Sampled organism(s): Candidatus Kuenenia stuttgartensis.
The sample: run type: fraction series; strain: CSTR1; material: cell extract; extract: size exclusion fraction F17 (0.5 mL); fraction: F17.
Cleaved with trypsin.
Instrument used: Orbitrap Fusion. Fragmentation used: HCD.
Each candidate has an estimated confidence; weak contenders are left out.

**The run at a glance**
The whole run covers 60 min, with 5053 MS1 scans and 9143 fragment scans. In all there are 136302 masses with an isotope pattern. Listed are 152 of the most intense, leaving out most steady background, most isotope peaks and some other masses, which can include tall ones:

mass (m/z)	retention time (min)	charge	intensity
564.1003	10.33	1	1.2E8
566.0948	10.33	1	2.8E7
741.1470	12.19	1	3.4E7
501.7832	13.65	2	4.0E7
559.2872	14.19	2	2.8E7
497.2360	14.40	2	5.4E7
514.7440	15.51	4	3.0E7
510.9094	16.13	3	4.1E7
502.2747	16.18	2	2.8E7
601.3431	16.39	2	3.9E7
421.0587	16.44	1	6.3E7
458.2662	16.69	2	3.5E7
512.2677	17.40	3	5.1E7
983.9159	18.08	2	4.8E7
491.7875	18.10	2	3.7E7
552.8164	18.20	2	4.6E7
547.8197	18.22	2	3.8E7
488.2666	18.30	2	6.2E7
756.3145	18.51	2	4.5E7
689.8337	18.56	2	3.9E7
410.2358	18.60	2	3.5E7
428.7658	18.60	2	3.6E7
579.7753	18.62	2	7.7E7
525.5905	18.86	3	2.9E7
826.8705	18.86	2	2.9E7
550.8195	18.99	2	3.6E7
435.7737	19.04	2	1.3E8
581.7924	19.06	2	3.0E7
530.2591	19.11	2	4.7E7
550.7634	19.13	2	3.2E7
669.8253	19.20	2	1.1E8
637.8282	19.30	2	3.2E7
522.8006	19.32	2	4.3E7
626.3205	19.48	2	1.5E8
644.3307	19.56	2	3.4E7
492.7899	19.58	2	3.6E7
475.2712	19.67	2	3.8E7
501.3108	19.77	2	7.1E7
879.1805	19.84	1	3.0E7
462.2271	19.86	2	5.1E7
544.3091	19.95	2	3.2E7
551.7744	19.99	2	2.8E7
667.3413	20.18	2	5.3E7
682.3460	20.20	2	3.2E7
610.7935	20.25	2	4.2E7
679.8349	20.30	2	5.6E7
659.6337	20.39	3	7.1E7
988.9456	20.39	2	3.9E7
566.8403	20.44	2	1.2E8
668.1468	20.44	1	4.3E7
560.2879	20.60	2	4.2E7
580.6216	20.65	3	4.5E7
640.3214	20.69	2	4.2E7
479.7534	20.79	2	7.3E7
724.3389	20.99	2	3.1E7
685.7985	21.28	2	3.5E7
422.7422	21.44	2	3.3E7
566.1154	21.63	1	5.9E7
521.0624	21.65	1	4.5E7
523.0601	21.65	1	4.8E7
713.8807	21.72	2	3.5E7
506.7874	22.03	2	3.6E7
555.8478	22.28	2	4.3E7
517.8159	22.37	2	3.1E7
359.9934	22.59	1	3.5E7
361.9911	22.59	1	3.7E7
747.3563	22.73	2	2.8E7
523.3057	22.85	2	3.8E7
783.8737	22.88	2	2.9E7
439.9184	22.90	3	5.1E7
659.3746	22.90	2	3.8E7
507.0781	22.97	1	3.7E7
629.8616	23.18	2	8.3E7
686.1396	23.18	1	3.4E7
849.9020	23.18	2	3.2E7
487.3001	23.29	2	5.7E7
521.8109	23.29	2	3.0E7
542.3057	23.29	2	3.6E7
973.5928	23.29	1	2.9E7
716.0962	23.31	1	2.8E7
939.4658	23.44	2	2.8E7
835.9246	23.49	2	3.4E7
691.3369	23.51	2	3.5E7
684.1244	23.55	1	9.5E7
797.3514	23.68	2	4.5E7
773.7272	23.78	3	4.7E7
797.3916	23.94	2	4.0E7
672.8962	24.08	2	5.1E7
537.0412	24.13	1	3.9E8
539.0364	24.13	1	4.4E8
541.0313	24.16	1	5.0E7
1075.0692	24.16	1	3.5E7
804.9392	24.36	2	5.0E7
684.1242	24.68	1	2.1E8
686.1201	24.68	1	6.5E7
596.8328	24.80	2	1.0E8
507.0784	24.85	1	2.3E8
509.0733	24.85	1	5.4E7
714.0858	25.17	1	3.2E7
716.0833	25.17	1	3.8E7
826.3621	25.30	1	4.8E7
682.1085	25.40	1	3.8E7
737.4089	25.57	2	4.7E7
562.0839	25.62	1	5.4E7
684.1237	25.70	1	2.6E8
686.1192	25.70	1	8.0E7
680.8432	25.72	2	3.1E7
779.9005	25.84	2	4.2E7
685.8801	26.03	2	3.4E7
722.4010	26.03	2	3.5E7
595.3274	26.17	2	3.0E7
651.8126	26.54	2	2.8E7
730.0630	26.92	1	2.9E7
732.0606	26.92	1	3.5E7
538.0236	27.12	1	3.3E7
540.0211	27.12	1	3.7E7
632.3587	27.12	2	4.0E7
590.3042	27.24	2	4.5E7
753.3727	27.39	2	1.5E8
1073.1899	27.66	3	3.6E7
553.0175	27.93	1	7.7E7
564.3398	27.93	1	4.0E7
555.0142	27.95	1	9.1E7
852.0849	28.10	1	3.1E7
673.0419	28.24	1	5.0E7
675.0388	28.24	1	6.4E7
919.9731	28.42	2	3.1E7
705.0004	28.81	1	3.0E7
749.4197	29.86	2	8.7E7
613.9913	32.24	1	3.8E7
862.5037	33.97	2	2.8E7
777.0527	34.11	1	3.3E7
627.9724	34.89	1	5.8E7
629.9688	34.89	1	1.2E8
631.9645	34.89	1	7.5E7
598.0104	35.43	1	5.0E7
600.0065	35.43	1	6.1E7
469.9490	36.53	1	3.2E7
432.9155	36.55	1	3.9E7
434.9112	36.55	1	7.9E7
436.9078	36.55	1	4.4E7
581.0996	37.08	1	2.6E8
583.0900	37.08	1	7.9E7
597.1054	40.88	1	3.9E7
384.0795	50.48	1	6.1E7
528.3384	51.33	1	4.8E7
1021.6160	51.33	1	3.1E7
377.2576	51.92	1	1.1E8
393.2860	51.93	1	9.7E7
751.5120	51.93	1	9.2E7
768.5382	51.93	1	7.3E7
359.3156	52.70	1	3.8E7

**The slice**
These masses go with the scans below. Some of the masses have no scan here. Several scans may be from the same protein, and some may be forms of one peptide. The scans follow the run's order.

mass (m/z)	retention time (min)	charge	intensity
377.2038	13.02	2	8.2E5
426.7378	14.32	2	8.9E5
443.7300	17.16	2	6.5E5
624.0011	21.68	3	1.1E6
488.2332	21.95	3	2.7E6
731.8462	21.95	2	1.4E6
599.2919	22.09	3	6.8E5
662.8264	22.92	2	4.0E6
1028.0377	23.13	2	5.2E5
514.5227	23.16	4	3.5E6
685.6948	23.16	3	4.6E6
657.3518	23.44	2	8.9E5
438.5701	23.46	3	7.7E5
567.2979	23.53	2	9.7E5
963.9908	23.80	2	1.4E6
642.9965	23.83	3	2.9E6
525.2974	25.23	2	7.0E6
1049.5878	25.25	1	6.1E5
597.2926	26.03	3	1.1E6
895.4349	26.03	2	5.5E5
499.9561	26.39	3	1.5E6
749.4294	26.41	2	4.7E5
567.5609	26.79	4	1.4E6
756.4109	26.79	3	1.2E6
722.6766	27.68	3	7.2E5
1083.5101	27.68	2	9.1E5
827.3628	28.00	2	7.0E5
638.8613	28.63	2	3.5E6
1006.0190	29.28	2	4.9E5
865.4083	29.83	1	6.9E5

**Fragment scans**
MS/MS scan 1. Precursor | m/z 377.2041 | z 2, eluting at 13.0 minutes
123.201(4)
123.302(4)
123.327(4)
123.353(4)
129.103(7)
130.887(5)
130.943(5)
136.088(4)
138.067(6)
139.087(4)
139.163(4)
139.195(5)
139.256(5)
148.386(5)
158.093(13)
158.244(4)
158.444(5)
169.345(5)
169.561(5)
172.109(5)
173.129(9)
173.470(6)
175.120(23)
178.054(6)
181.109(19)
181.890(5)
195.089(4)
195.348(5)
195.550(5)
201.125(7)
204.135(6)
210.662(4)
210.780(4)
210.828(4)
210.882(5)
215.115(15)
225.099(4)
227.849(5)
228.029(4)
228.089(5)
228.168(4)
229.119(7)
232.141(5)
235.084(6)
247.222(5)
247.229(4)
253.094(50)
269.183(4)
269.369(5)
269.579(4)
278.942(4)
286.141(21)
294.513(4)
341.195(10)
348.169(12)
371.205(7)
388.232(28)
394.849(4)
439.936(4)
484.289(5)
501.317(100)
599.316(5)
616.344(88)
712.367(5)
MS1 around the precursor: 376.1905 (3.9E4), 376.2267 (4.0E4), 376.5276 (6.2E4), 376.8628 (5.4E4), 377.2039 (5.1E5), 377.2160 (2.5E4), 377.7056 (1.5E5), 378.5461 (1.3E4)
Annotation:
y_1 +R	175.120
y_2 +G	232.141
y_4 +GV	388.232
y_5 +L	501.317
y_6 +D	616.344
b_2 +HD	253.094
y_1-NH3	158.093
y_2-NH3	215.115
y_4-NH3	371.205
y_5-NH3	484.289
y_6-NH3	599.316
b_2-H2O	235.084
b_3-H2O	348.169
a_2	225.099
DL-CO internal	201.125
DL internal	229.119
DLG internal	286.141
Proposed peptide: HDLGVGR
Assignment confidence: 99%
Other contenders: nothing close
From: Alkyl hydroperoxide reductase C (KsCSTR_48660, A0A6G7GY51, Kuenenia stuttgartiensis)

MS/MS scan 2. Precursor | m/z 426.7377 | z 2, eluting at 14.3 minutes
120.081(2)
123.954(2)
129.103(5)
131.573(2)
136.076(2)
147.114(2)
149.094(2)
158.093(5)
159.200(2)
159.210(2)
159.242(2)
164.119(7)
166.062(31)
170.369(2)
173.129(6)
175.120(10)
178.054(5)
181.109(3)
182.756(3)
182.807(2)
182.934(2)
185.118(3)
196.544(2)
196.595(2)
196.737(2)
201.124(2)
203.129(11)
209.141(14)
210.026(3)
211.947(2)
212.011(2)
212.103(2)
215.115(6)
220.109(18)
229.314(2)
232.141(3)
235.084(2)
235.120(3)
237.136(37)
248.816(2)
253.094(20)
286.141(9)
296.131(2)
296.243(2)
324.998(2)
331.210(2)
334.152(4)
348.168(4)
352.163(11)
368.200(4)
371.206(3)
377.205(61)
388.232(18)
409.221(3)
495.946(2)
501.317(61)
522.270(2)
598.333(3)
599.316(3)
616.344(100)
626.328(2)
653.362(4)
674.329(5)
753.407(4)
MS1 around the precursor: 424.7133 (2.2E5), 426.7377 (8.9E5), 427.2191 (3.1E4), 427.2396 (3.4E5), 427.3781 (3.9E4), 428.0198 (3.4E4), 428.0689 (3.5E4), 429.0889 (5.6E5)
Relative to scan 1, this peptide measures about 99.07 Da heavier. Shared peaks include scan 1's y_1, y_2, y_4, y_5 and y_6. Moved by the same mass: scan 1's b_2 to 352.163 (b_3 here).
Annotation:
y_1 +R	175.120
y_2 +G	232.141
y_3 +V	331.210
y_4 +G	388.232
y_5 +L	501.317
y_6 +D	616.344
y_7 +H	753.407
y_7++	377.205
b_2 +VH	237.136
b_3 +D	352.163
b_5 +LG	522.270
y_1-NH3	158.093
y_2-NH3	215.115
y_4-NH3	371.206
y_6-H2O	598.333
y_6-NH3	599.316
y_7-H2O++	368.200
b_3-H2O	334.152
a_2	209.141
HD internal	253.094
DLG internal	286.141
Proposed peptide: VHDLGVGR
Assignment confidence: 99%
Other contenders: nothing close
From: Alkyl hydroperoxide reductase C (KsCSTR_48660, A0A6G7GY51, Kuenenia stuttgartiensis)

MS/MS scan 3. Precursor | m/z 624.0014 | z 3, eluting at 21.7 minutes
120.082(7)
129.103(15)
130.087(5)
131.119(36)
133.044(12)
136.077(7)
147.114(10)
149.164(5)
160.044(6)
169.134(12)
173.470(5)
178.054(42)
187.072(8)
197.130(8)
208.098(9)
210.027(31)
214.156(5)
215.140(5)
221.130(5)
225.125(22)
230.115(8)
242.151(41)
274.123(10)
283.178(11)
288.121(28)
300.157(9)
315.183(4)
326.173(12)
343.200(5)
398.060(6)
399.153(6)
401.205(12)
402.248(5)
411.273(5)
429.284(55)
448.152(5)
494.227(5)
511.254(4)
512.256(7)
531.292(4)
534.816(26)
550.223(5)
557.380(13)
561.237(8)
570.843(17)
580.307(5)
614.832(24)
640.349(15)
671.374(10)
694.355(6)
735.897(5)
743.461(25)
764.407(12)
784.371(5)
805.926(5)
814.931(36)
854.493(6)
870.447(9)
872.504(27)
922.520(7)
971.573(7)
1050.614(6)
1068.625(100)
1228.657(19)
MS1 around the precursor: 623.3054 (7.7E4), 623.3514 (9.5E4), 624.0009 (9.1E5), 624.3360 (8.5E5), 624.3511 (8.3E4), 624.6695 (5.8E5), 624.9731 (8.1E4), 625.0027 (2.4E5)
Annotation:
y_1 +K	147.114
y_4 +PGK	429.284
y_5 +K	557.380
y_6 +W	743.461
y_7 +E	872.504
y_8 +V	971.573
y_9 +P	1068.625
y_9++	534.816
y_10 +C[+57.0215]	1228.657
y_10++	614.832
y_11++ +L	671.374
y_12++ +E	735.897
y_13++ +G	764.407
y_14++ +T	814.931
b_2 +LQ	242.151
b_3 +T	343.200
y_1-H2O	129.103
y_1-NH3	130.087
y_4-H2O	411.273
y_7-H2O	854.493
y_9-H2O	1050.614
y_14-H2O++	805.926
y_15-NH3++	870.447
b_2-NH3	225.125
b_3-NH3	326.173
b_5-H2O	511.254
b_7-H2O	784.371
a_2	214.156
PV-CO internal	169.134
GE internal	187.072
PV internal	197.130
QT internal	230.115
LC[+57.0215] internal	274.123
KPG internal	283.178
TGE internal	288.121
GEL internal	300.157
WK internal	315.183
TGEL internal	401.205
PVEW internal	512.256
PVEWK internal	640.349
immonium C(cam)	133.044
Proposed peptide: LQTGELC[+57.0215]PVEWKPGKK
Assignment confidence: 99%
Other contenders: nothing close
From: Alkyl hydroperoxide reductase C (KsCSTR_48660, A0A6G7GY51, Kuenenia stuttgartiensis)

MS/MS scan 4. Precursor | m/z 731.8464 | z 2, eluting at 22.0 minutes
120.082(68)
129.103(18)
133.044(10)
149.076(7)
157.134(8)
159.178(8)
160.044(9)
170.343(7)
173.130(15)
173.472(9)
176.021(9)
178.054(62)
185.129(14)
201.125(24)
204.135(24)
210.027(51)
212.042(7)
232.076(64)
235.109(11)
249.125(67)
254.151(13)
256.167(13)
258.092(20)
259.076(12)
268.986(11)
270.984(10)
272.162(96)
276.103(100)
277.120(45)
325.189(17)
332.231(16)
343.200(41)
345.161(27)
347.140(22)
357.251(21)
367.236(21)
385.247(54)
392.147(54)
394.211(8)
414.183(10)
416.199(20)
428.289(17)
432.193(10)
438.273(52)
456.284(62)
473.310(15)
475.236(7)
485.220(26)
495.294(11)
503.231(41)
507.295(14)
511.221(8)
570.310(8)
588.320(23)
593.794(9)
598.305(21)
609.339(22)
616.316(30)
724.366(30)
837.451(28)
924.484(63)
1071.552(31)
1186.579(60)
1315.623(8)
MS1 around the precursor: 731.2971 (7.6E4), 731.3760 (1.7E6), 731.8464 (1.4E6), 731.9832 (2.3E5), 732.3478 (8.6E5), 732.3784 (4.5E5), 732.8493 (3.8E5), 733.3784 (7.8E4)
Annotation:
y_2 +GK	204.135
y_3 +K	332.231
y_4 +Y	495.294
y_5 +N	609.339
y_6 +D	724.366
y_7 +L	837.451
y_8 +S	924.484
y_9 +F	1071.552
y_10 +D	1186.579
y_10++	593.794
y_11 +E	1315.623
b_2 +FE	277.120
b_3 +D	392.147
y_1-H2O	129.103
a_2	249.125
immonium F	120.082
Proposed peptide: FEDFSLDNYKGK
Assignment confidence: 99%
Other contenders: nothing close
From: Alkyl hydroperoxide reductase C (KsCSTR_48660, A0A6G7GY51, Kuenenia stuttgartiensis)

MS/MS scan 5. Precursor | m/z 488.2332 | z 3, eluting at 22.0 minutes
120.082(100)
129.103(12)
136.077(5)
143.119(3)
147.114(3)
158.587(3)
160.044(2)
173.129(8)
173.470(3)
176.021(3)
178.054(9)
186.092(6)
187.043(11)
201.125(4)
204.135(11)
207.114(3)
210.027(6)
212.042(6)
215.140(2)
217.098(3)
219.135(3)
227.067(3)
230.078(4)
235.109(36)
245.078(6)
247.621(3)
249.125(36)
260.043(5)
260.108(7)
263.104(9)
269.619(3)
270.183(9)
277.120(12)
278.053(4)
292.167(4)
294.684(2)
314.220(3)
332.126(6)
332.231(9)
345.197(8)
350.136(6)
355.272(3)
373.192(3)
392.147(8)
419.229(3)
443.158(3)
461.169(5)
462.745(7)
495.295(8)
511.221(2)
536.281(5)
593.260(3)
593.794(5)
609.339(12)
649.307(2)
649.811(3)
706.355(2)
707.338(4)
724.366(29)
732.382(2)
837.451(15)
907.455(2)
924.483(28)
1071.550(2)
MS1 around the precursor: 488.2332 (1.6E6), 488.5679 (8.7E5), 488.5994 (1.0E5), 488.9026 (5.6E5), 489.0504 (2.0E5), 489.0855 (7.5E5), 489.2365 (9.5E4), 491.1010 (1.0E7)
The same neutral mass as scan 4, at another charge and at about the same time. Recurring here: that scan's y_3, y_4, y_5, y_6, y_7, y_8, y_9 and y_10++.
Annotation:
y_1 +K	147.114
y_2 +G	204.135
y_3 +K	332.231
y_4 +Y	495.295
y_5 +N	609.339
y_6 +D	724.366
y_7 +L	837.451
y_7++	419.229
y_8 +S	924.483
y_8++	462.745
y_9 +F	1071.550
y_9++	536.281
y_10++ +D	593.794
b_2 +FE	277.120
b_3 +D	392.147
y_1-H2O	129.103
y_3-H2O	314.220
y_6-H2O	706.355
y_6-NH3	707.338
y_8-NH3	907.455
y_11-H2O++	649.307
a_2	249.125
SL-CO internal	173.129
SL internal	201.125
FS-CO internal	207.114
FS-H2O internal	217.098
ED-H2O internal	227.067
DN internal	230.078
FS internal	235.109
ED internal	245.078
DF internal	263.104
YK internal	292.167
DFS-H2O internal	332.126
DFS internal	350.136
immonium F	120.082
immonium Y	136.077
y_11-H2O++ isotope	649.811
Proposed peptide: FEDFSLDNYKGK
Assignment confidence: 99%
Other contenders: nothing close
From: Alkyl hydroperoxide reductase C (KsCSTR_48660, A0A6G7GY51, Kuenenia stuttgartiensis)

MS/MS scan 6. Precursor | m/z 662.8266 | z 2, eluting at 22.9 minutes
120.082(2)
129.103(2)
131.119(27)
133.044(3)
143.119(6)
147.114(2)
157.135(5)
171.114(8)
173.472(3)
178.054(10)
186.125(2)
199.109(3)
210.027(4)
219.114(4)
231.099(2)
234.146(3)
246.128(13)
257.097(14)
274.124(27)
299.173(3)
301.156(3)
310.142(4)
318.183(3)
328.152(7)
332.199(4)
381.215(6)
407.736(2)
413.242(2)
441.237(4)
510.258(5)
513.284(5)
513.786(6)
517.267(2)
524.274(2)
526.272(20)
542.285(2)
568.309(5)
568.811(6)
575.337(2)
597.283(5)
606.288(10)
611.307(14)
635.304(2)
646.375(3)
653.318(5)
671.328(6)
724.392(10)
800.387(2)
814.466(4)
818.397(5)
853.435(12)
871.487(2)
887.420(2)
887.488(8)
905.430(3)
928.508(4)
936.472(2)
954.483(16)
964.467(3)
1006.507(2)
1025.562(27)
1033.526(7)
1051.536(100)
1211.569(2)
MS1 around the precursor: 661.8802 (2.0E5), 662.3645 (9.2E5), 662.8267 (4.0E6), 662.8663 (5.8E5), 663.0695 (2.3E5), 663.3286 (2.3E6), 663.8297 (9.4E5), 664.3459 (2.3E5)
Annotation:
y_1 +K	147.114
y_2 +S	234.146
y_3 +F	381.215
y_4 +E	510.258
y_5 +T	611.307
y_6 +I	724.392
y_7 +E	853.435
y_8 +T	954.483
y_9 +P	1051.536
y_9++	526.272
y_10 +C[+57.0215]	1211.569
y_10++	606.288
b_2 +IC[+57.0215]	274.124
y_1-H2O	129.103
y_8-H2O	936.472
y_9-H2O	1033.526
y_9-H2O++	517.267
y_10-H2O++	597.283
a_2	246.128
PT-CO internal	171.114
PT internal	199.109
TE internal	231.099
PTE-H2O internal	310.142
PTE internal	328.152
PTEI internal	441.237
PTEIT internal	542.285
PTEITE internal	671.328
immonium F	120.082
immonium C(cam)	133.044
Proposed peptide: IC[+57.0215]PTEITEFSK
Assignment confidence: 99%
Other contenders: nothing close
From: Alkyl hydroperoxide reductase C (KsCSTR_48660, A0A6G7GY51, Kuenenia stuttgartiensis)

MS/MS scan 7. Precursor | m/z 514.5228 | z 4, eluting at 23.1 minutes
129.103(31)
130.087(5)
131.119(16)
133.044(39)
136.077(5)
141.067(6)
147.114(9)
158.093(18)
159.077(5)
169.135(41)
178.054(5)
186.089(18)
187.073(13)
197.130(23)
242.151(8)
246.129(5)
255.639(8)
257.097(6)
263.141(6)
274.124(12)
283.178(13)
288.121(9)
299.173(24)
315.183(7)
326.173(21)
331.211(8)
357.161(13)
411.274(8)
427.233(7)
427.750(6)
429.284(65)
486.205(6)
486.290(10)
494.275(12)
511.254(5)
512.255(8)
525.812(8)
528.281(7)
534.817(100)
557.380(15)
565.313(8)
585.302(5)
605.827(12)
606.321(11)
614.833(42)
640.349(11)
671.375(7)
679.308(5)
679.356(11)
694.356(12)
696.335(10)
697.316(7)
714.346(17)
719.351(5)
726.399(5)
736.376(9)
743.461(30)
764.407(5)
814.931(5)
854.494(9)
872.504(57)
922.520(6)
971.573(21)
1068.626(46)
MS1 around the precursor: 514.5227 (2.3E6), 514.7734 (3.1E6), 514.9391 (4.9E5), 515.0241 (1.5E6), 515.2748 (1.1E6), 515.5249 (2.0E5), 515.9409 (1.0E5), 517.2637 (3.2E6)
Against scan 3, this peptide measures about 185.08 Da heavier. Recurring here: that scan's y_7, y_8, y_9, y_9++, y_10++, y_11++, y_13++ and y_14++. Shifted by that mass: scan 3's b_2 to 427.233 (b_4 here), b_3 to 528.281 (b_5 here).
Annotation:
y_1 +K	147.114
y_4 +PGK	429.284
y_5 +K	557.380
y_6 +W	743.461
y_7 +E	872.504
y_8 +V	971.573
y_8++	486.290
y_9 +P	1068.626
y_9++	534.817
y_10++ +C[+57.0215]	614.833
y_11++ +L	671.375
y_13++ +GE	764.407
y_14++ +T	814.931
b_2 +NA	186.089
b_3 +L	299.173
b_4 +Q	427.233
b_5 +T	528.281
b_6 +G	585.302
b_7 +E	714.346
y_1-H2O	129.103
y_1-NH3	130.087
y_4-H2O	411.274
y_7-H2O	854.494
y_7-H2O++	427.750
y_9-H2O++	525.812
y_10-H2O++	605.827
y_10-NH3++	606.321
b_5-NH3	511.254
b_7-H2O	696.335
b_7-NH3	697.316
a_2	158.093
TG-H2O internal	141.067
TG internal	159.077
PV-CO internal	169.135
GE internal	187.073
PV internal	197.130
LQ internal	242.151
LC[+57.0215]-CO internal	246.129
LC[+57.0215] internal	274.124
KPG internal	283.178
TGE internal	288.121
WK internal	315.183
PVE internal	326.173
C[+57.0215]PV internal	357.161
C[+57.0215]PVE internal	486.205
PVEW internal	512.255
PVEWK internal	640.349
immonium C(cam)	133.044
Proposed peptide: NALQTGELC[+57.0215]PVEWKPGKK
Assignment confidence: 99%
Other contenders: nothing close
From: Alkyl hydroperoxide reductase C (KsCSTR_48660, A0A6G7GY51, Kuenenia stuttgartiensis)

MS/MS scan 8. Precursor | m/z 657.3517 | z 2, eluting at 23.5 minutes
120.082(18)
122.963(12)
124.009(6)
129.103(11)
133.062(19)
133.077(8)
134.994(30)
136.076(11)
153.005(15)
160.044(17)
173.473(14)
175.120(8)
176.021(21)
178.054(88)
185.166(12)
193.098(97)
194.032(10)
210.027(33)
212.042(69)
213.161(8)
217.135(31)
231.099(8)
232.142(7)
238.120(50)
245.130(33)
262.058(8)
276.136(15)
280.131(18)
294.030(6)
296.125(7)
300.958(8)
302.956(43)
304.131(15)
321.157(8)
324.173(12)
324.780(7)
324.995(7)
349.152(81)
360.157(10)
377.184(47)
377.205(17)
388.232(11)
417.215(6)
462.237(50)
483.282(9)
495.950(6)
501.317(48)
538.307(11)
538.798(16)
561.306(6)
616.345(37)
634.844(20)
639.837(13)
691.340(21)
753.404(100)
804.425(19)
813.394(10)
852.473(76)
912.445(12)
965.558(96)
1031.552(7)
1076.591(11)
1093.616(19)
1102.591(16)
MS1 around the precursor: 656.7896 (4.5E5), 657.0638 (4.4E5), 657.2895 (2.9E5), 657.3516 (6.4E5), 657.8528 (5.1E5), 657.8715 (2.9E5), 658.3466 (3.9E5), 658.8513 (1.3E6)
Against scan 2, the neutral mass is about 461.23 Da heavier. Shared peaks include scan 2's y_1, y_2, y_4, y_5, y_6, y_7 and y_7++. Shifted by that mass: scan 2's b_3 to 813.394 (b_6 here).
Annotation:
y_1 +R	175.120
y_2 +G	232.142
y_4 +GV	388.232
y_5 +L	501.317
y_6 +D	616.345
y_7 +H	753.404
y_7++	377.205
y_8 +V	852.473
y_9 +L	965.558
y_9++	483.282
y_10 +Q	1093.616
b_2 +[+57.0215]-YQ	349.152
b_3 +L	462.237
b_4 +V	561.306
b_6 +HD	813.394
y_10-NH3	1076.591
y_10-H2O++	538.307
y_10-NH3++	538.798
a_1	193.098
a_2	321.157
LV-CO internal	185.166
LV internal	213.161
immonium Y	136.076
Proposed peptide: [+57.0215]-YQLVHDLGVGR
Assignment confidence: 90%
Other contenders: nothing close
From: Alkyl hydroperoxide reductase C (KsCSTR_48660, A0A6G7GY51, Kuenenia stuttgartiensis)

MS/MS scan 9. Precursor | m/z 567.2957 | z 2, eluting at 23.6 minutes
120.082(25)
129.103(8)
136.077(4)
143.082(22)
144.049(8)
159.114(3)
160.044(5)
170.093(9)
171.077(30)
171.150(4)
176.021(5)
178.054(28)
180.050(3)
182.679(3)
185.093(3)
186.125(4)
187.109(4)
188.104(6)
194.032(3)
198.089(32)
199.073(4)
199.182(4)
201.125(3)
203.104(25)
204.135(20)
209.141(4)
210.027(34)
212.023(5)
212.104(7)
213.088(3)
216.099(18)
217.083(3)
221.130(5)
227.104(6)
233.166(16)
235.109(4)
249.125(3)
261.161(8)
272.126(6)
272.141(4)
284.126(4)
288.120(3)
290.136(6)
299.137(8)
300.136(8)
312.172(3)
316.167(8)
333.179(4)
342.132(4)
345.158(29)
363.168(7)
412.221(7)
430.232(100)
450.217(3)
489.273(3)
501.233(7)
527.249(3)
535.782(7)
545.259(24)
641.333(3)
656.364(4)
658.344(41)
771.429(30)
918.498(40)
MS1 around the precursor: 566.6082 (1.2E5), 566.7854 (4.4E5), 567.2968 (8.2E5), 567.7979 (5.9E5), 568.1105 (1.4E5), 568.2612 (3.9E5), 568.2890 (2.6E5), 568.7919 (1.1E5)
Annotation:
y_2 +GK	204.135
y_3 +E	333.179
y_4 +P	430.232
y_5 +D	545.259
y_6 +I	658.344
y_7 +I	771.429
y_8 +F	918.498
b_2 +[+57.0215]-GT	216.099
b_3 +F	363.168
y_1-H2O	129.103
y_2-H2O	186.125
y_2-NH3	187.109
y_4-H2O	412.221
y_5-H2O	527.249
b_2-H2O	198.089
b_3-H2O	345.158
a_2	188.104
DP-CO internal	185.093
DP internal	213.088
TF-CO internal	221.130
PE internal	227.104
FI-CO internal	233.166
TF internal	249.125
FI internal	261.161
PEG internal	284.126
DPE internal	342.132
FIID internal	489.273
immonium F	120.082
Proposed peptide: [+57.0215]-GTFIIDPEGK
Assignment confidence: 70%
Other contenders: nothing close
From: Alkyl hydroperoxide reductase C (KsCSTR_48660, A0A6G7GY51, Kuenenia stuttgartiensis), if the peptide is right

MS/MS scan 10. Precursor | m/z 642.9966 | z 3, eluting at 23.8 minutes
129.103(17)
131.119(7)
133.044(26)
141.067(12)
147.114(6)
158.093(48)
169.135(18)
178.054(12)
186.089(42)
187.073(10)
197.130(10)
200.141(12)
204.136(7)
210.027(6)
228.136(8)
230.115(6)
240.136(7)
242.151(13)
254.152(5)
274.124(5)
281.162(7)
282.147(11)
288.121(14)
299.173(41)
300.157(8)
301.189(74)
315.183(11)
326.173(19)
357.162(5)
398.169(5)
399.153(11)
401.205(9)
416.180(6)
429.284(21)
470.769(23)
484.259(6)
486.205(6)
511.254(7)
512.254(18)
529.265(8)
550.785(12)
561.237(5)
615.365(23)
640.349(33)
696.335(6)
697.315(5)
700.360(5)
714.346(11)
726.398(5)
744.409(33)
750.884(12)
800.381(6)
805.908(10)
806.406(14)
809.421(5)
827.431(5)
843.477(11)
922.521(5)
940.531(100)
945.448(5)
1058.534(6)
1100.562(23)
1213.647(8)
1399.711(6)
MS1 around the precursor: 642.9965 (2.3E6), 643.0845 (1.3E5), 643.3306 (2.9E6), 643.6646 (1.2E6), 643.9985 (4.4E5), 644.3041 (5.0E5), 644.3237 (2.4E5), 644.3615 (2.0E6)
Relative to scan 7, this peptide measures about 128.09 Da lighter. The peaks in common include that scan's b_2, b_3, b_7 and y_1. Shifted by that mass: scan 7's y_4 to 301.189 (y_3 here), y_5 to 429.284 (y_4 here), y_6 to 615.365 (y_5 here), y_7 to 744.409 (y_6 here), y_8 to 843.477 (y_7 here).
Annotation:
y_1 +K	147.114
y_2 +G	204.136
y_3 +P	301.189
y_4 +K	429.284
y_5 +W	615.365
y_6 +E	744.409
y_7 +V	843.477
y_8 +P	940.531
y_8++	470.769
y_9 +C[+57.0215]	1100.562
y_9++	550.785
y_10 +L	1213.647
y_12 +GE	1399.711
y_12++	700.360
y_13++ +T	750.884
b_2 +NA	186.089
b_3 +L	299.173
b_7	714.346
b_8 +L	827.431
y_1-H2O	129.103
y_6-H2O	726.398
y_8-H2O	922.521
y_14-H2O++	805.908
y_14-NH3++	806.406
b_3-H2O	281.162
b_3-NH3	282.147
b_5-NH3	511.254
b_7-H2O	696.335
b_7-NH3	697.315
b_8-H2O	809.421
a_2	158.093
PV-CO internal	169.135
GE internal	187.073
PV internal	197.130
QT internal	230.115
LQ internal	242.151
LC[+57.0215] internal	274.124
TGE internal	288.121
GEL internal	300.157
WK internal	315.183
PVE internal	326.173
C[+57.0215]PV internal	357.162
TGEL internal	401.205
QTGE internal	416.180
C[+57.0215]PVE internal	486.205
PVEW internal	512.254
PVEWK internal	640.349
immonium C(cam)	133.044
Proposed peptide: NALQTGELC[+57.0215]PVEWKPGK
Assignment confidence: 99%
Other contenders: nothing close
From: Alkyl hydroperoxide reductase C (KsCSTR_48660, A0A6G7GY51, Kuenenia stuttgartiensis)

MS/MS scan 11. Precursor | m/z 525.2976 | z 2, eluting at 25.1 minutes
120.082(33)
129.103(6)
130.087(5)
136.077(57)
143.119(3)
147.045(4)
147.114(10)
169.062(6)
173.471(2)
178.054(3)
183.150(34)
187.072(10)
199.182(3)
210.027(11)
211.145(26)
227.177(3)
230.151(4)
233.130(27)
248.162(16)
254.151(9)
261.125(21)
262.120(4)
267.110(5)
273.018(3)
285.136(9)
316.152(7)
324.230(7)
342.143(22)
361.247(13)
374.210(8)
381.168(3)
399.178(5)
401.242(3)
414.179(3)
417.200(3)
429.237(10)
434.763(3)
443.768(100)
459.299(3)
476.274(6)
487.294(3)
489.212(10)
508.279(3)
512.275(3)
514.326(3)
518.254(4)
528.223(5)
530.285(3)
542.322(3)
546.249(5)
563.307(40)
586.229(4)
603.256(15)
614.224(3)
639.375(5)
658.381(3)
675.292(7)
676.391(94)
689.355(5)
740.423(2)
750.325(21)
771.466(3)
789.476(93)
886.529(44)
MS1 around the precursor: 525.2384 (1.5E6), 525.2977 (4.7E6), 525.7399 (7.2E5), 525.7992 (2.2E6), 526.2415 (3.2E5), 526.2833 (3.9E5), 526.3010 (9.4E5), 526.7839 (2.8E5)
Annotation:
y_1 +K	147.114
y_2 +T	248.162
y_3 +I	361.247
y_4 +D	476.274
y_5 +S	563.307
y_6 +L	676.391
y_7 +L	789.476
y_8 +P	886.529
y_8++	443.768
b_2 +YP	261.125
b_3 +L	374.210
b_4 +L	487.294
b_6 +SD	689.355
y_1-H2O	129.103
y_1-NH3	130.087
y_2-H2O	230.151
y_6-H2O	658.381
y_7-H2O	771.466
y_8-H2O++	434.763
a_2	233.130
a_4	459.299
PL-CO internal	183.150
LL-CO internal	199.182
PL internal	211.145
LL internal	227.177
LSD internal	316.152
PLL internal	324.230
SDIT internal	417.200
LLSD internal	429.237
PLLSDI internal	639.375
immonium Y	136.077
Proposed peptide: YPLLSDITK
Assignment confidence: 99%
Other contenders: nothing close
From: Alkyl hydroperoxide reductase C (KsCSTR_48660, A0A6G7GY51, Kuenenia stuttgartiensis)

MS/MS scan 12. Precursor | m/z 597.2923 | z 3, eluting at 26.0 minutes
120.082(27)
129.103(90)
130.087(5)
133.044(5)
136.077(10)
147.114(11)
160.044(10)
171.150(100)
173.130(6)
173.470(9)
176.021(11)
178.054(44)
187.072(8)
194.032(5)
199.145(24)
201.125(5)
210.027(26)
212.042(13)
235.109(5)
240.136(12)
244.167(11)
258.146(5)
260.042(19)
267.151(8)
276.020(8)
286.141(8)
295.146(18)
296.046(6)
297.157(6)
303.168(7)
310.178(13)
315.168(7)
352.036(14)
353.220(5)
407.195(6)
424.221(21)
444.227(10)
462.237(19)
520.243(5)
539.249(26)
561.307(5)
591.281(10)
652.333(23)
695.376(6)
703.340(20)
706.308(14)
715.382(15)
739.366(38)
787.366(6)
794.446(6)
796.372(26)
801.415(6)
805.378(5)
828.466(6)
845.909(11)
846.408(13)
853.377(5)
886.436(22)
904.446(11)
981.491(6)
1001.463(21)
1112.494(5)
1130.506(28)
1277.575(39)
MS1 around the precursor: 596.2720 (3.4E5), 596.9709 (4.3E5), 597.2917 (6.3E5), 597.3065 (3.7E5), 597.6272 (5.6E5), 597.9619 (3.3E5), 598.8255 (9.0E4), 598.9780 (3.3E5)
Annotation:
y_1 +K	147.114
y_2 +Y	310.178
y_3 +N	424.221
y_4 +D	539.249
y_5 +L	652.333
y_6 +S	739.366
y_7 +F	886.436
y_8 +D	1001.463
y_9 +E	1130.506
y_10 +F	1277.575
y_11++ +K	703.340
y_13++ +GE	796.372
y_14++ +V	845.909
b_2 +VV	199.145
b_8	904.446
y_1-H2O	129.103
y_1-NH3	130.087
y_3-NH3	407.195
y_9-H2O	1112.494
y_13-H2O++	787.366
a_2	171.150
SL-CO internal	173.130
GE internal	187.072
SL internal	201.125
FS internal	235.109
EK-H2O internal	240.136
EK internal	258.146
VGE internal	286.141
GEK-H2O internal	297.157
GEK internal	315.168
GEKF internal	462.237
KFED internal	520.243
immonium F	120.082
immonium Y	136.077
y_14++ isotope	846.408
Proposed peptide: VVGEKFEDFSLDNYK
Assignment confidence: 99%
Other contenders: nothing close
From: Alkyl hydroperoxide reductase C (KsCSTR_48660, A0A6G7GY51, Kuenenia stuttgartiensis)

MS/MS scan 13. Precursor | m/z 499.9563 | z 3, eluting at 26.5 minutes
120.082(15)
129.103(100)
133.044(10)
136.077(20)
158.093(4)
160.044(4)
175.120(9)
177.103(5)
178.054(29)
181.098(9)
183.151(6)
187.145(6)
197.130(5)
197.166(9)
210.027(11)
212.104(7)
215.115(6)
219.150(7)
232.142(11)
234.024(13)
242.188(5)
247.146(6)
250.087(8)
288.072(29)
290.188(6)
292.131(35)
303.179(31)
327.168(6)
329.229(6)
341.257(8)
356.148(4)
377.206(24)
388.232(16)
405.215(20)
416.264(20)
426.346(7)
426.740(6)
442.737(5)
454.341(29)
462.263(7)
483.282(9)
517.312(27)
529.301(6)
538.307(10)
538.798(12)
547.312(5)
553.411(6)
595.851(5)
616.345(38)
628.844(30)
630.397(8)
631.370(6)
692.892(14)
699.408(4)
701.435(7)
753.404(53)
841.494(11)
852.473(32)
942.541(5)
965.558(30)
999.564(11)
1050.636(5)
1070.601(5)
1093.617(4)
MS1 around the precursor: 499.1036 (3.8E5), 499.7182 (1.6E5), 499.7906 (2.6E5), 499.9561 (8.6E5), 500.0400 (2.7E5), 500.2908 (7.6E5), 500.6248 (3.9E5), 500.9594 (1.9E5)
Relative to scan 8, the neutral mass is about 184.16 Da heavier. Shared peaks include scan 8's y_4, y_6, y_7, y_7++, y_8, y_9, y_9++ and y_10.
Annotation:
y_1 +R	175.120
y_2 +G	232.142
y_4 +GV	388.232
y_6 +DL	616.345
y_7 +H	753.404
y_7++	377.206
y_8 +V	852.473
y_8++	426.740
y_9 +L	965.558
y_9++	483.282
y_10 +Q	1093.617
y_10++	547.312
y_11++ +Y	628.844
y_12++ +K	692.892
y_12+++	462.263
b_2 +IK	242.188
y_1-NH3	158.093
y_2-NH3	215.115
y_10-H2O++	538.307
y_10-NH3++	538.798
YQL internal	405.215
immonium Y	136.077
Proposed peptide: IKYQLVHDLGVGR
Assignment confidence: 99%
Other contenders: nothing close
From: Alkyl hydroperoxide reductase C (KsCSTR_48660, A0A6G7GY51, Kuenenia stuttgartiensis)

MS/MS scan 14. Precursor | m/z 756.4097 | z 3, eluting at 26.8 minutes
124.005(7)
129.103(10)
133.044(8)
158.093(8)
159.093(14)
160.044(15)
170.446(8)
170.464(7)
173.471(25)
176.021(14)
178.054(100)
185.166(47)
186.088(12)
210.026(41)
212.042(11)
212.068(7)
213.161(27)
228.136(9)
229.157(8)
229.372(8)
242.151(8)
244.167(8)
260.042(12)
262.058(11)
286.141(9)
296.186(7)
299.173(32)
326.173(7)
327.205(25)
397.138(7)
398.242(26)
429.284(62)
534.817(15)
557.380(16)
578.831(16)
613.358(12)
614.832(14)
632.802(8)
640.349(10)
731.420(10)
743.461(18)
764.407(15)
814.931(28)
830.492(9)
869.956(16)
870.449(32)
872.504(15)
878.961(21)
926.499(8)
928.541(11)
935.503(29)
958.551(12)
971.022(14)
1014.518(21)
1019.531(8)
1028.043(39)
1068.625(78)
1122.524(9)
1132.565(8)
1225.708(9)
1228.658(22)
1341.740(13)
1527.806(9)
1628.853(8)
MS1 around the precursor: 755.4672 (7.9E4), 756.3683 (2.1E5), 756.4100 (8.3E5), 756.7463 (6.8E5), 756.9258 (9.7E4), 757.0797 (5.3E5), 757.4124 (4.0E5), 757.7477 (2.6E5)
Compared with scan 7, the neutral mass is about 212.15 Da heavier. Recurring here: scan 7's y_5, y_6, y_7, y_9, y_9++, y_10++, y_13++ and y_14++. Shifted by that mass: that scan's b_2 to 398.242 (b_4 here), b_7 to 926.499 (b_9 here).
Annotation:
y_4	429.284
y_5 +K	557.380
y_6 +W	743.461
y_7 +E	872.504
y_9 +PV	1068.625
y_9++	534.817
y_10 +C[+57.0215]	1228.658
y_10++	614.832
y_11 +L	1341.740
y_13 +GE	1527.806
y_13++	764.407
y_14 +T	1628.853
y_14++	814.931
y_15++ +Q	878.961
y_16++ +L	935.503
y_17++ +A	971.022
y_18++ +N	1028.043
b_2 +VL	213.161
b_3 +N	327.205
b_4 +A	398.242
b_9	926.499
y_1-H2O	129.103
y_15-H2O++	869.956
y_15-NH3++	870.449
y_18-NH3++	1019.531
a_2	185.166
NA-CO internal	158.093
NA internal	186.088
LN internal	228.136
LQ internal	242.151
LNA internal	299.173
PVE internal	326.173
PVEWK internal	640.349
immonium C(cam)	133.044
immonium W	159.093
Proposed peptide: VLNALQTGELC[+57.0215]PVEWKPGKK
Assignment confidence: 99%
Other contenders: nothing close
From: Alkyl hydroperoxide reductase C (KsCSTR_48660, A0A6G7GY51, Kuenenia stuttgartiensis)

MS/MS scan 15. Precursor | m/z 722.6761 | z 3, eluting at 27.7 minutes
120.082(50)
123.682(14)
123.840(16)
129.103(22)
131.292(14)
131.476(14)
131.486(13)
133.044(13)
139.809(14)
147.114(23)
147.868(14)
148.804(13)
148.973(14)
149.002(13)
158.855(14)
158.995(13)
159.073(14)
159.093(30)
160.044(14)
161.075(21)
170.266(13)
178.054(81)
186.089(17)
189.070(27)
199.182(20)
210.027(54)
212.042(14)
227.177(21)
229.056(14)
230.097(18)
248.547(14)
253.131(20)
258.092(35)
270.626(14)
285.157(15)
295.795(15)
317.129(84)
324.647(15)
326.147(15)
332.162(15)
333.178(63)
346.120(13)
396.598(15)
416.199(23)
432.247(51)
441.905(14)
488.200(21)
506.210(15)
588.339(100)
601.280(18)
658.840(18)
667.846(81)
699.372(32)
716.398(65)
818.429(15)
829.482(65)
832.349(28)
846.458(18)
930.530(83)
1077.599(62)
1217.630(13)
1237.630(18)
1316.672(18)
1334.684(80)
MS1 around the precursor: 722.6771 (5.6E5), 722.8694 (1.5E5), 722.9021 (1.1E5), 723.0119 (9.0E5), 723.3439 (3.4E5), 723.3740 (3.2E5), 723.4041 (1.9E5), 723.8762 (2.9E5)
Annotation:
y_1 +K	147.114
y_3 +GE	333.178
y_4 +V	432.247
y_6 +GV	588.339
y_7 +Q	716.398
y_8 +L	829.482
y_9 +T	930.530
y_10 +F	1077.599
y_11 +C[+57.0215]	1237.630
y_12 +P	1334.684
y_12++	667.846
b_2 +GM	189.070
b_3 +Q	317.129
b_4 +V	416.199
b_6 +GQ	601.280
b_8 +C[+57.0215]A	832.349
y_1-H2O	129.103
y_7-NH3	699.372
y_12-H2O	1316.672
y_12-H2O++	658.840
a_2	161.075
GQ internal	186.089
PC[+57.0215]-CO internal	230.097
PC[+57.0215] internal	258.092
QVG internal	285.157
GQC[+57.0215] internal	346.120
PC[+57.0215]FT internal	506.210
immonium F	120.082
immonium C(cam)	133.044
Proposed peptide: GMQVGQC[+57.0215]APC[+57.0215]FTLQGVVGEK
Assignment confidence: 99%
Other contenders: nothing close
From: Alkyl hydroperoxide reductase C (KsCSTR_48660, A0A6G7GY51, Kuenenia stuttgartiensis)

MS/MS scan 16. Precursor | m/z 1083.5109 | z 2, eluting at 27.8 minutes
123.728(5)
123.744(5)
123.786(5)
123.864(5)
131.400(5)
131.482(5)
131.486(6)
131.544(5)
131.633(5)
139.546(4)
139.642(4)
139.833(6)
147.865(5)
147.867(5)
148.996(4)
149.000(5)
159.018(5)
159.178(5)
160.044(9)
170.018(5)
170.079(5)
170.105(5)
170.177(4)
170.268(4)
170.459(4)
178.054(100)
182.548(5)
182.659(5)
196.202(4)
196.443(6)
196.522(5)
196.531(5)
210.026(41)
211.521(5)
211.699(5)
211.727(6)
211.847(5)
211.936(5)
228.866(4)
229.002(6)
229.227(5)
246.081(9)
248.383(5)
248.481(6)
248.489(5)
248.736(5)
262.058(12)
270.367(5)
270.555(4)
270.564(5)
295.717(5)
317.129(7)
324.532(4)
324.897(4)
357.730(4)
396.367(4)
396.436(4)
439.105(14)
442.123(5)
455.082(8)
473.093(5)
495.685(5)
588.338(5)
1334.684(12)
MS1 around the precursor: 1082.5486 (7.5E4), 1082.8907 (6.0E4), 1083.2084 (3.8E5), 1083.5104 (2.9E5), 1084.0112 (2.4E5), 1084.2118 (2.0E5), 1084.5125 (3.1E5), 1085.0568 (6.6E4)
Same neutral mass as scan 15, in a different charge state and at about the same time. Recurring here: that scan's b_3, y_6 and y_12.
Annotation:
y_6	588.338
y_12	1334.684
b_3 +GMQ	317.129
Proposed peptide: GMQVGQC[+57.0215]APC[+57.0215]FTLQGVVGEK
Assignment confidence: 60%
Other contenders: nothing close
From: Alkyl hydroperoxide reductase C (KsCSTR_48660, A0A6G7GY51, Kuenenia stuttgartiensis), if the peptide is right

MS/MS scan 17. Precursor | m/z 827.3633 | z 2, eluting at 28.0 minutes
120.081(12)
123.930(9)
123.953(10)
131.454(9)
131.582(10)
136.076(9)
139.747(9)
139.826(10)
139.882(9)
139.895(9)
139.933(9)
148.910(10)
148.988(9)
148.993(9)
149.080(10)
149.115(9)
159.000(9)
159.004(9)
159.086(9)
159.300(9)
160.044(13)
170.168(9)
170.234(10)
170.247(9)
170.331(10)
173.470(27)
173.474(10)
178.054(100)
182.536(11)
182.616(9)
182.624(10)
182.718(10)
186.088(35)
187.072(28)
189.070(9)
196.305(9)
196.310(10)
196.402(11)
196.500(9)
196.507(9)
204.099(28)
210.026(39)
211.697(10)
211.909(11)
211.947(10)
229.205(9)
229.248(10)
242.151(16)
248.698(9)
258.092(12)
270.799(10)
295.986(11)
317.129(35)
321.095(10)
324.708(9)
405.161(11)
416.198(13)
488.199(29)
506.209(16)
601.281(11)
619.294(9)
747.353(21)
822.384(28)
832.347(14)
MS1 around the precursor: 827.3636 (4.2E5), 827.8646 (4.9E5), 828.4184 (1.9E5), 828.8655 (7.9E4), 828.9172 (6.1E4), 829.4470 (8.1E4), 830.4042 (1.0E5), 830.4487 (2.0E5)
Compared with scan 15, this peptide measures about 512.29 Da lighter. Shared peaks include scan 15's b_2, b_3, b_4, b_6 and b_8. Shifted by that mass: that scan's y_7 to 204.099 (y_2 here), y_12 to 822.384 (y_7 here).
Annotation:
y_2 +QG	204.099
y_7	822.384
b_2 +GM	189.070
b_3 +Q	317.129
b_4 +V	416.198
b_6 +GQ	601.281
b_8 +C[+57.0215]A	832.347
y_2-H2O	186.088
y_2-NH3	187.072
immonium F	120.081
Proposed peptide: GMQVGQC[+57.0215]APC[+57.0215]FTLQG
Assignment confidence: 90%
Other contenders: nothing close
From: Alkyl hydroperoxide reductase C (KsCSTR_48660, A0A6G7GY51, Kuenenia stuttgartiensis)

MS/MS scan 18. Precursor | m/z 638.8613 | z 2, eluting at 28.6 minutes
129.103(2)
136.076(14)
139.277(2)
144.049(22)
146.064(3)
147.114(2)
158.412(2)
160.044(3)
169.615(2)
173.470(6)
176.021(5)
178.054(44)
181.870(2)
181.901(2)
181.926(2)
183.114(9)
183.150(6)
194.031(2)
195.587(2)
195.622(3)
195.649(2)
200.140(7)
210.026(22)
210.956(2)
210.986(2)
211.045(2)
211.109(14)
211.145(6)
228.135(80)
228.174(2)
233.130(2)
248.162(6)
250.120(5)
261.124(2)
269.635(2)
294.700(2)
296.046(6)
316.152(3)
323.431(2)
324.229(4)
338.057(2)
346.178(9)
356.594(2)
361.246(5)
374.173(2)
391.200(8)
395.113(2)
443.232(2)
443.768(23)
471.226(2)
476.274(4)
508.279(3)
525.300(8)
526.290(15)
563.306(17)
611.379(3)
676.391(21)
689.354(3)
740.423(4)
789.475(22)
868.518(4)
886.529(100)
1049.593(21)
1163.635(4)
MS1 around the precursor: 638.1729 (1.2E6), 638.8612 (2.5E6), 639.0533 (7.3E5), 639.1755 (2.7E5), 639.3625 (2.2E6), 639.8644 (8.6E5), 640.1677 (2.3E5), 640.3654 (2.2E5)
Relative to scan 11, the neutral mass is about 227.13 Da heavier. Recurring here: scan 11's y_2, y_3, y_4, y_5, y_6, y_7, y_8 and y_8++.
Annotation:
y_1 +K	147.114
y_2 +T	248.162
y_3 +I	361.246
y_4 +D	476.274
y_5 +S	563.306
y_6 +L	676.391
y_7 +L	789.475
y_8 +P	886.529
y_8++	443.768
y_9 +Y	1049.593
y_9++	525.300
y_10 +N	1163.635
b_2 +LN	228.135
b_3 +Y	391.200
y_1-H2O	129.103
y_8-H2O	868.518
b_2-NH3	211.109
b_3-NH3	374.173
b_4-NH3	471.226
a_2	200.140
PL-CO internal	183.150
PL internal	211.145
YP-CO internal	233.130
YP internal	261.124
LSD internal	316.152
PLL internal	324.229
PLLSD internal	526.290
immonium Y	136.076
Proposed peptide: LNYPLLSDITK
Assignment confidence: 99%
Other contenders: nothing close
From: Alkyl hydroperoxide reductase C (KsCSTR_48660, A0A6G7GY51, Kuenenia stuttgartiensis)

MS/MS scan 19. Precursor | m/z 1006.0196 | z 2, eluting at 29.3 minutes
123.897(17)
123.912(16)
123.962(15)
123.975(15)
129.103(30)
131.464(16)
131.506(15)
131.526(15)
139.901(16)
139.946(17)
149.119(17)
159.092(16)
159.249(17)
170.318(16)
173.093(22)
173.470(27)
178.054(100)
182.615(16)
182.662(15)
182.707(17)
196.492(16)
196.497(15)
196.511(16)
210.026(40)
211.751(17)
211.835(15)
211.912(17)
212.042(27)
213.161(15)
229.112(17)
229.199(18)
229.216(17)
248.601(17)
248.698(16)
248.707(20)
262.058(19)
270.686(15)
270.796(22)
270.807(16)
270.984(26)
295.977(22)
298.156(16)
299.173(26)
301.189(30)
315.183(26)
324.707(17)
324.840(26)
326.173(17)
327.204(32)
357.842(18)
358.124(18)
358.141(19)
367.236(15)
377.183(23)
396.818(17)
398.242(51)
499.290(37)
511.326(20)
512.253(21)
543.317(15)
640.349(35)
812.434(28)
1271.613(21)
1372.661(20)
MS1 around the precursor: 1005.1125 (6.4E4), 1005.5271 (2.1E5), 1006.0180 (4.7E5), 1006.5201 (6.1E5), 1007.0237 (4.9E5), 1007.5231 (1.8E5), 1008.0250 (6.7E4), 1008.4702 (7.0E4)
Relative to scan 14, this peptide measures about 256.18 Da lighter. The peaks in common include that scan's b_2, b_3 and b_4. Shifted by that mass: that scan's y_9 to 812.434 (y_7 here), y_13 to 1271.613 (y_11 here), y_14 to 1372.661 (y_12 here).
Annotation:
y_2 +PG	173.093
y_3 +K	301.189
y_7	812.434
y_11	1271.613
y_12 +T	1372.661
b_2 +VL	213.161
b_3 +N	327.204
b_4 +A	398.242
b_5 +L	511.326
immonium W	159.092
Proposed peptide: VLNALQTGELC[+57.0215]PVEWKPG
Assignment confidence: 99%
Other contenders: nothing close
From: Alkyl hydroperoxide reductase C (KsCSTR_48660, A0A6G7GY51, Kuenenia stuttgartiensis)

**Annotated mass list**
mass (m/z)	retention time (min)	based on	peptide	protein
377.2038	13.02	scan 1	HDLGVGR	Alkyl hydroperoxide reductase C (A0A6G7GY51)
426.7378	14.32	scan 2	VHDLGVGR	Alkyl hydroperoxide reductase C (A0A6G7GY51)
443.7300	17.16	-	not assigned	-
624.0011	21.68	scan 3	LQTGELC[+57.0215]PVEWKPGKK	Alkyl hydroperoxide reductase C (A0A6G7GY51)
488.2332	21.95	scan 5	FEDFSLDNYKGK	Alkyl hydroperoxide reductase C (A0A6G7GY51)
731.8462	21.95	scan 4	FEDFSLDNYKGK	Alkyl hydroperoxide reductase C (A0A6G7GY51)
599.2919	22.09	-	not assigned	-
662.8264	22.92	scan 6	IC[+57.0215]PTEITEFSK	Alkyl hydroperoxide reductase C (A0A6G7GY51)
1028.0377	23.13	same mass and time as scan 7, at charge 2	NALQTGELC[+57.0215]PVEWKPGKK	Alkyl hydroperoxide reductase C (A0A6G7GY51)
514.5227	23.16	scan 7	NALQTGELC[+57.0215]PVEWKPGKK	Alkyl hydroperoxide reductase C (A0A6G7GY51)
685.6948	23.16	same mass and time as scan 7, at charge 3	NALQTGELC[+57.0215]PVEWKPGKK	Alkyl hydroperoxide reductase C (A0A6G7GY51)
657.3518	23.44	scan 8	[+57.0215]-YQLVHDLGVGR	Alkyl hydroperoxide reductase C (A0A6G7GY51)
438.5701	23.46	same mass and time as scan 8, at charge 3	[+57.0215]-YQLVHDLGVGR	Alkyl hydroperoxide reductase C (A0A6G7GY51)
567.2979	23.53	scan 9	[+57.0215]-GTFIIDPEGK (uncertain)	Alkyl hydroperoxide reductase C (A0A6G7GY51), if the peptide is right
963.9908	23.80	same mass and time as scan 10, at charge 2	NALQTGELC[+57.0215]PVEWKPGK	Alkyl hydroperoxide reductase C (A0A6G7GY51)
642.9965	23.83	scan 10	NALQTGELC[+57.0215]PVEWKPGK	Alkyl hydroperoxide reductase C (A0A6G7GY51)
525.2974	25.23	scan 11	YPLLSDITK	Alkyl hydroperoxide reductase C (A0A6G7GY51)
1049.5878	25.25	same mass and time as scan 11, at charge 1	YPLLSDITK	Alkyl hydroperoxide reductase C (A0A6G7GY51)
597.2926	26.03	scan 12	VVGEKFEDFSLDNYK	Alkyl hydroperoxide reductase C (A0A6G7GY51)
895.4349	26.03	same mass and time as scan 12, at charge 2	VVGEKFEDFSLDNYK	Alkyl hydroperoxide reductase C (A0A6G7GY51)
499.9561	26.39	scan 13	IKYQLVHDLGVGR	Alkyl hydroperoxide reductase C (A0A6G7GY51)
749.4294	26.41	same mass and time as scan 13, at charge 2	IKYQLVHDLGVGR	Alkyl hydroperoxide reductase C (A0A6G7GY51)
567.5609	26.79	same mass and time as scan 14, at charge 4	VLNALQTGELC[+57.0215]PVEWKPGKK	Alkyl hydroperoxide reductase C (A0A6G7GY51)
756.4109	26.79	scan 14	VLNALQTGELC[+57.0215]PVEWKPGKK	Alkyl hydroperoxide reductase C (A0A6G7GY51)
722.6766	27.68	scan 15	GMQVGQC[+57.0215]APC[+57.0215]FTLQGVVGEK	Alkyl hydroperoxide reductase C (A0A6G7GY51)
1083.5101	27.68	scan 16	GMQVGQC[+57.0215]APC[+57.0215]FTLQGVVGEK (uncertain)	Alkyl hydroperoxide reductase C (A0A6G7GY51), if the peptide is right
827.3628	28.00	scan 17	GMQVGQC[+57.0215]APC[+57.0215]FTLQG	Alkyl hydroperoxide reductase C (A0A6G7GY51)
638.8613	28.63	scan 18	LNYPLLSDITK	Alkyl hydroperoxide reductase C (A0A6G7GY51)
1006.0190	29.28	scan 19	VLNALQTGELC[+57.0215]PVEWKPG	Alkyl hydroperoxide reductase C (A0A6G7GY51)
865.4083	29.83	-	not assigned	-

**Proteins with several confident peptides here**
- Scans 1, 2, 3, 4, 5, 6, 7, 8, 10, 11, 12, 13, 14, 15, 17, 18 and 19: 16 peptides of Alkyl hydroperoxide reductase C (KsCSTR_48660, A0A6G7GY51, Kuenenia stuttgartiensis). These scans cover residues 2-33, 47-57, 90-100, 129-141 and 149-168 of its 173 residues. Scans 9 and 16 may belong here too.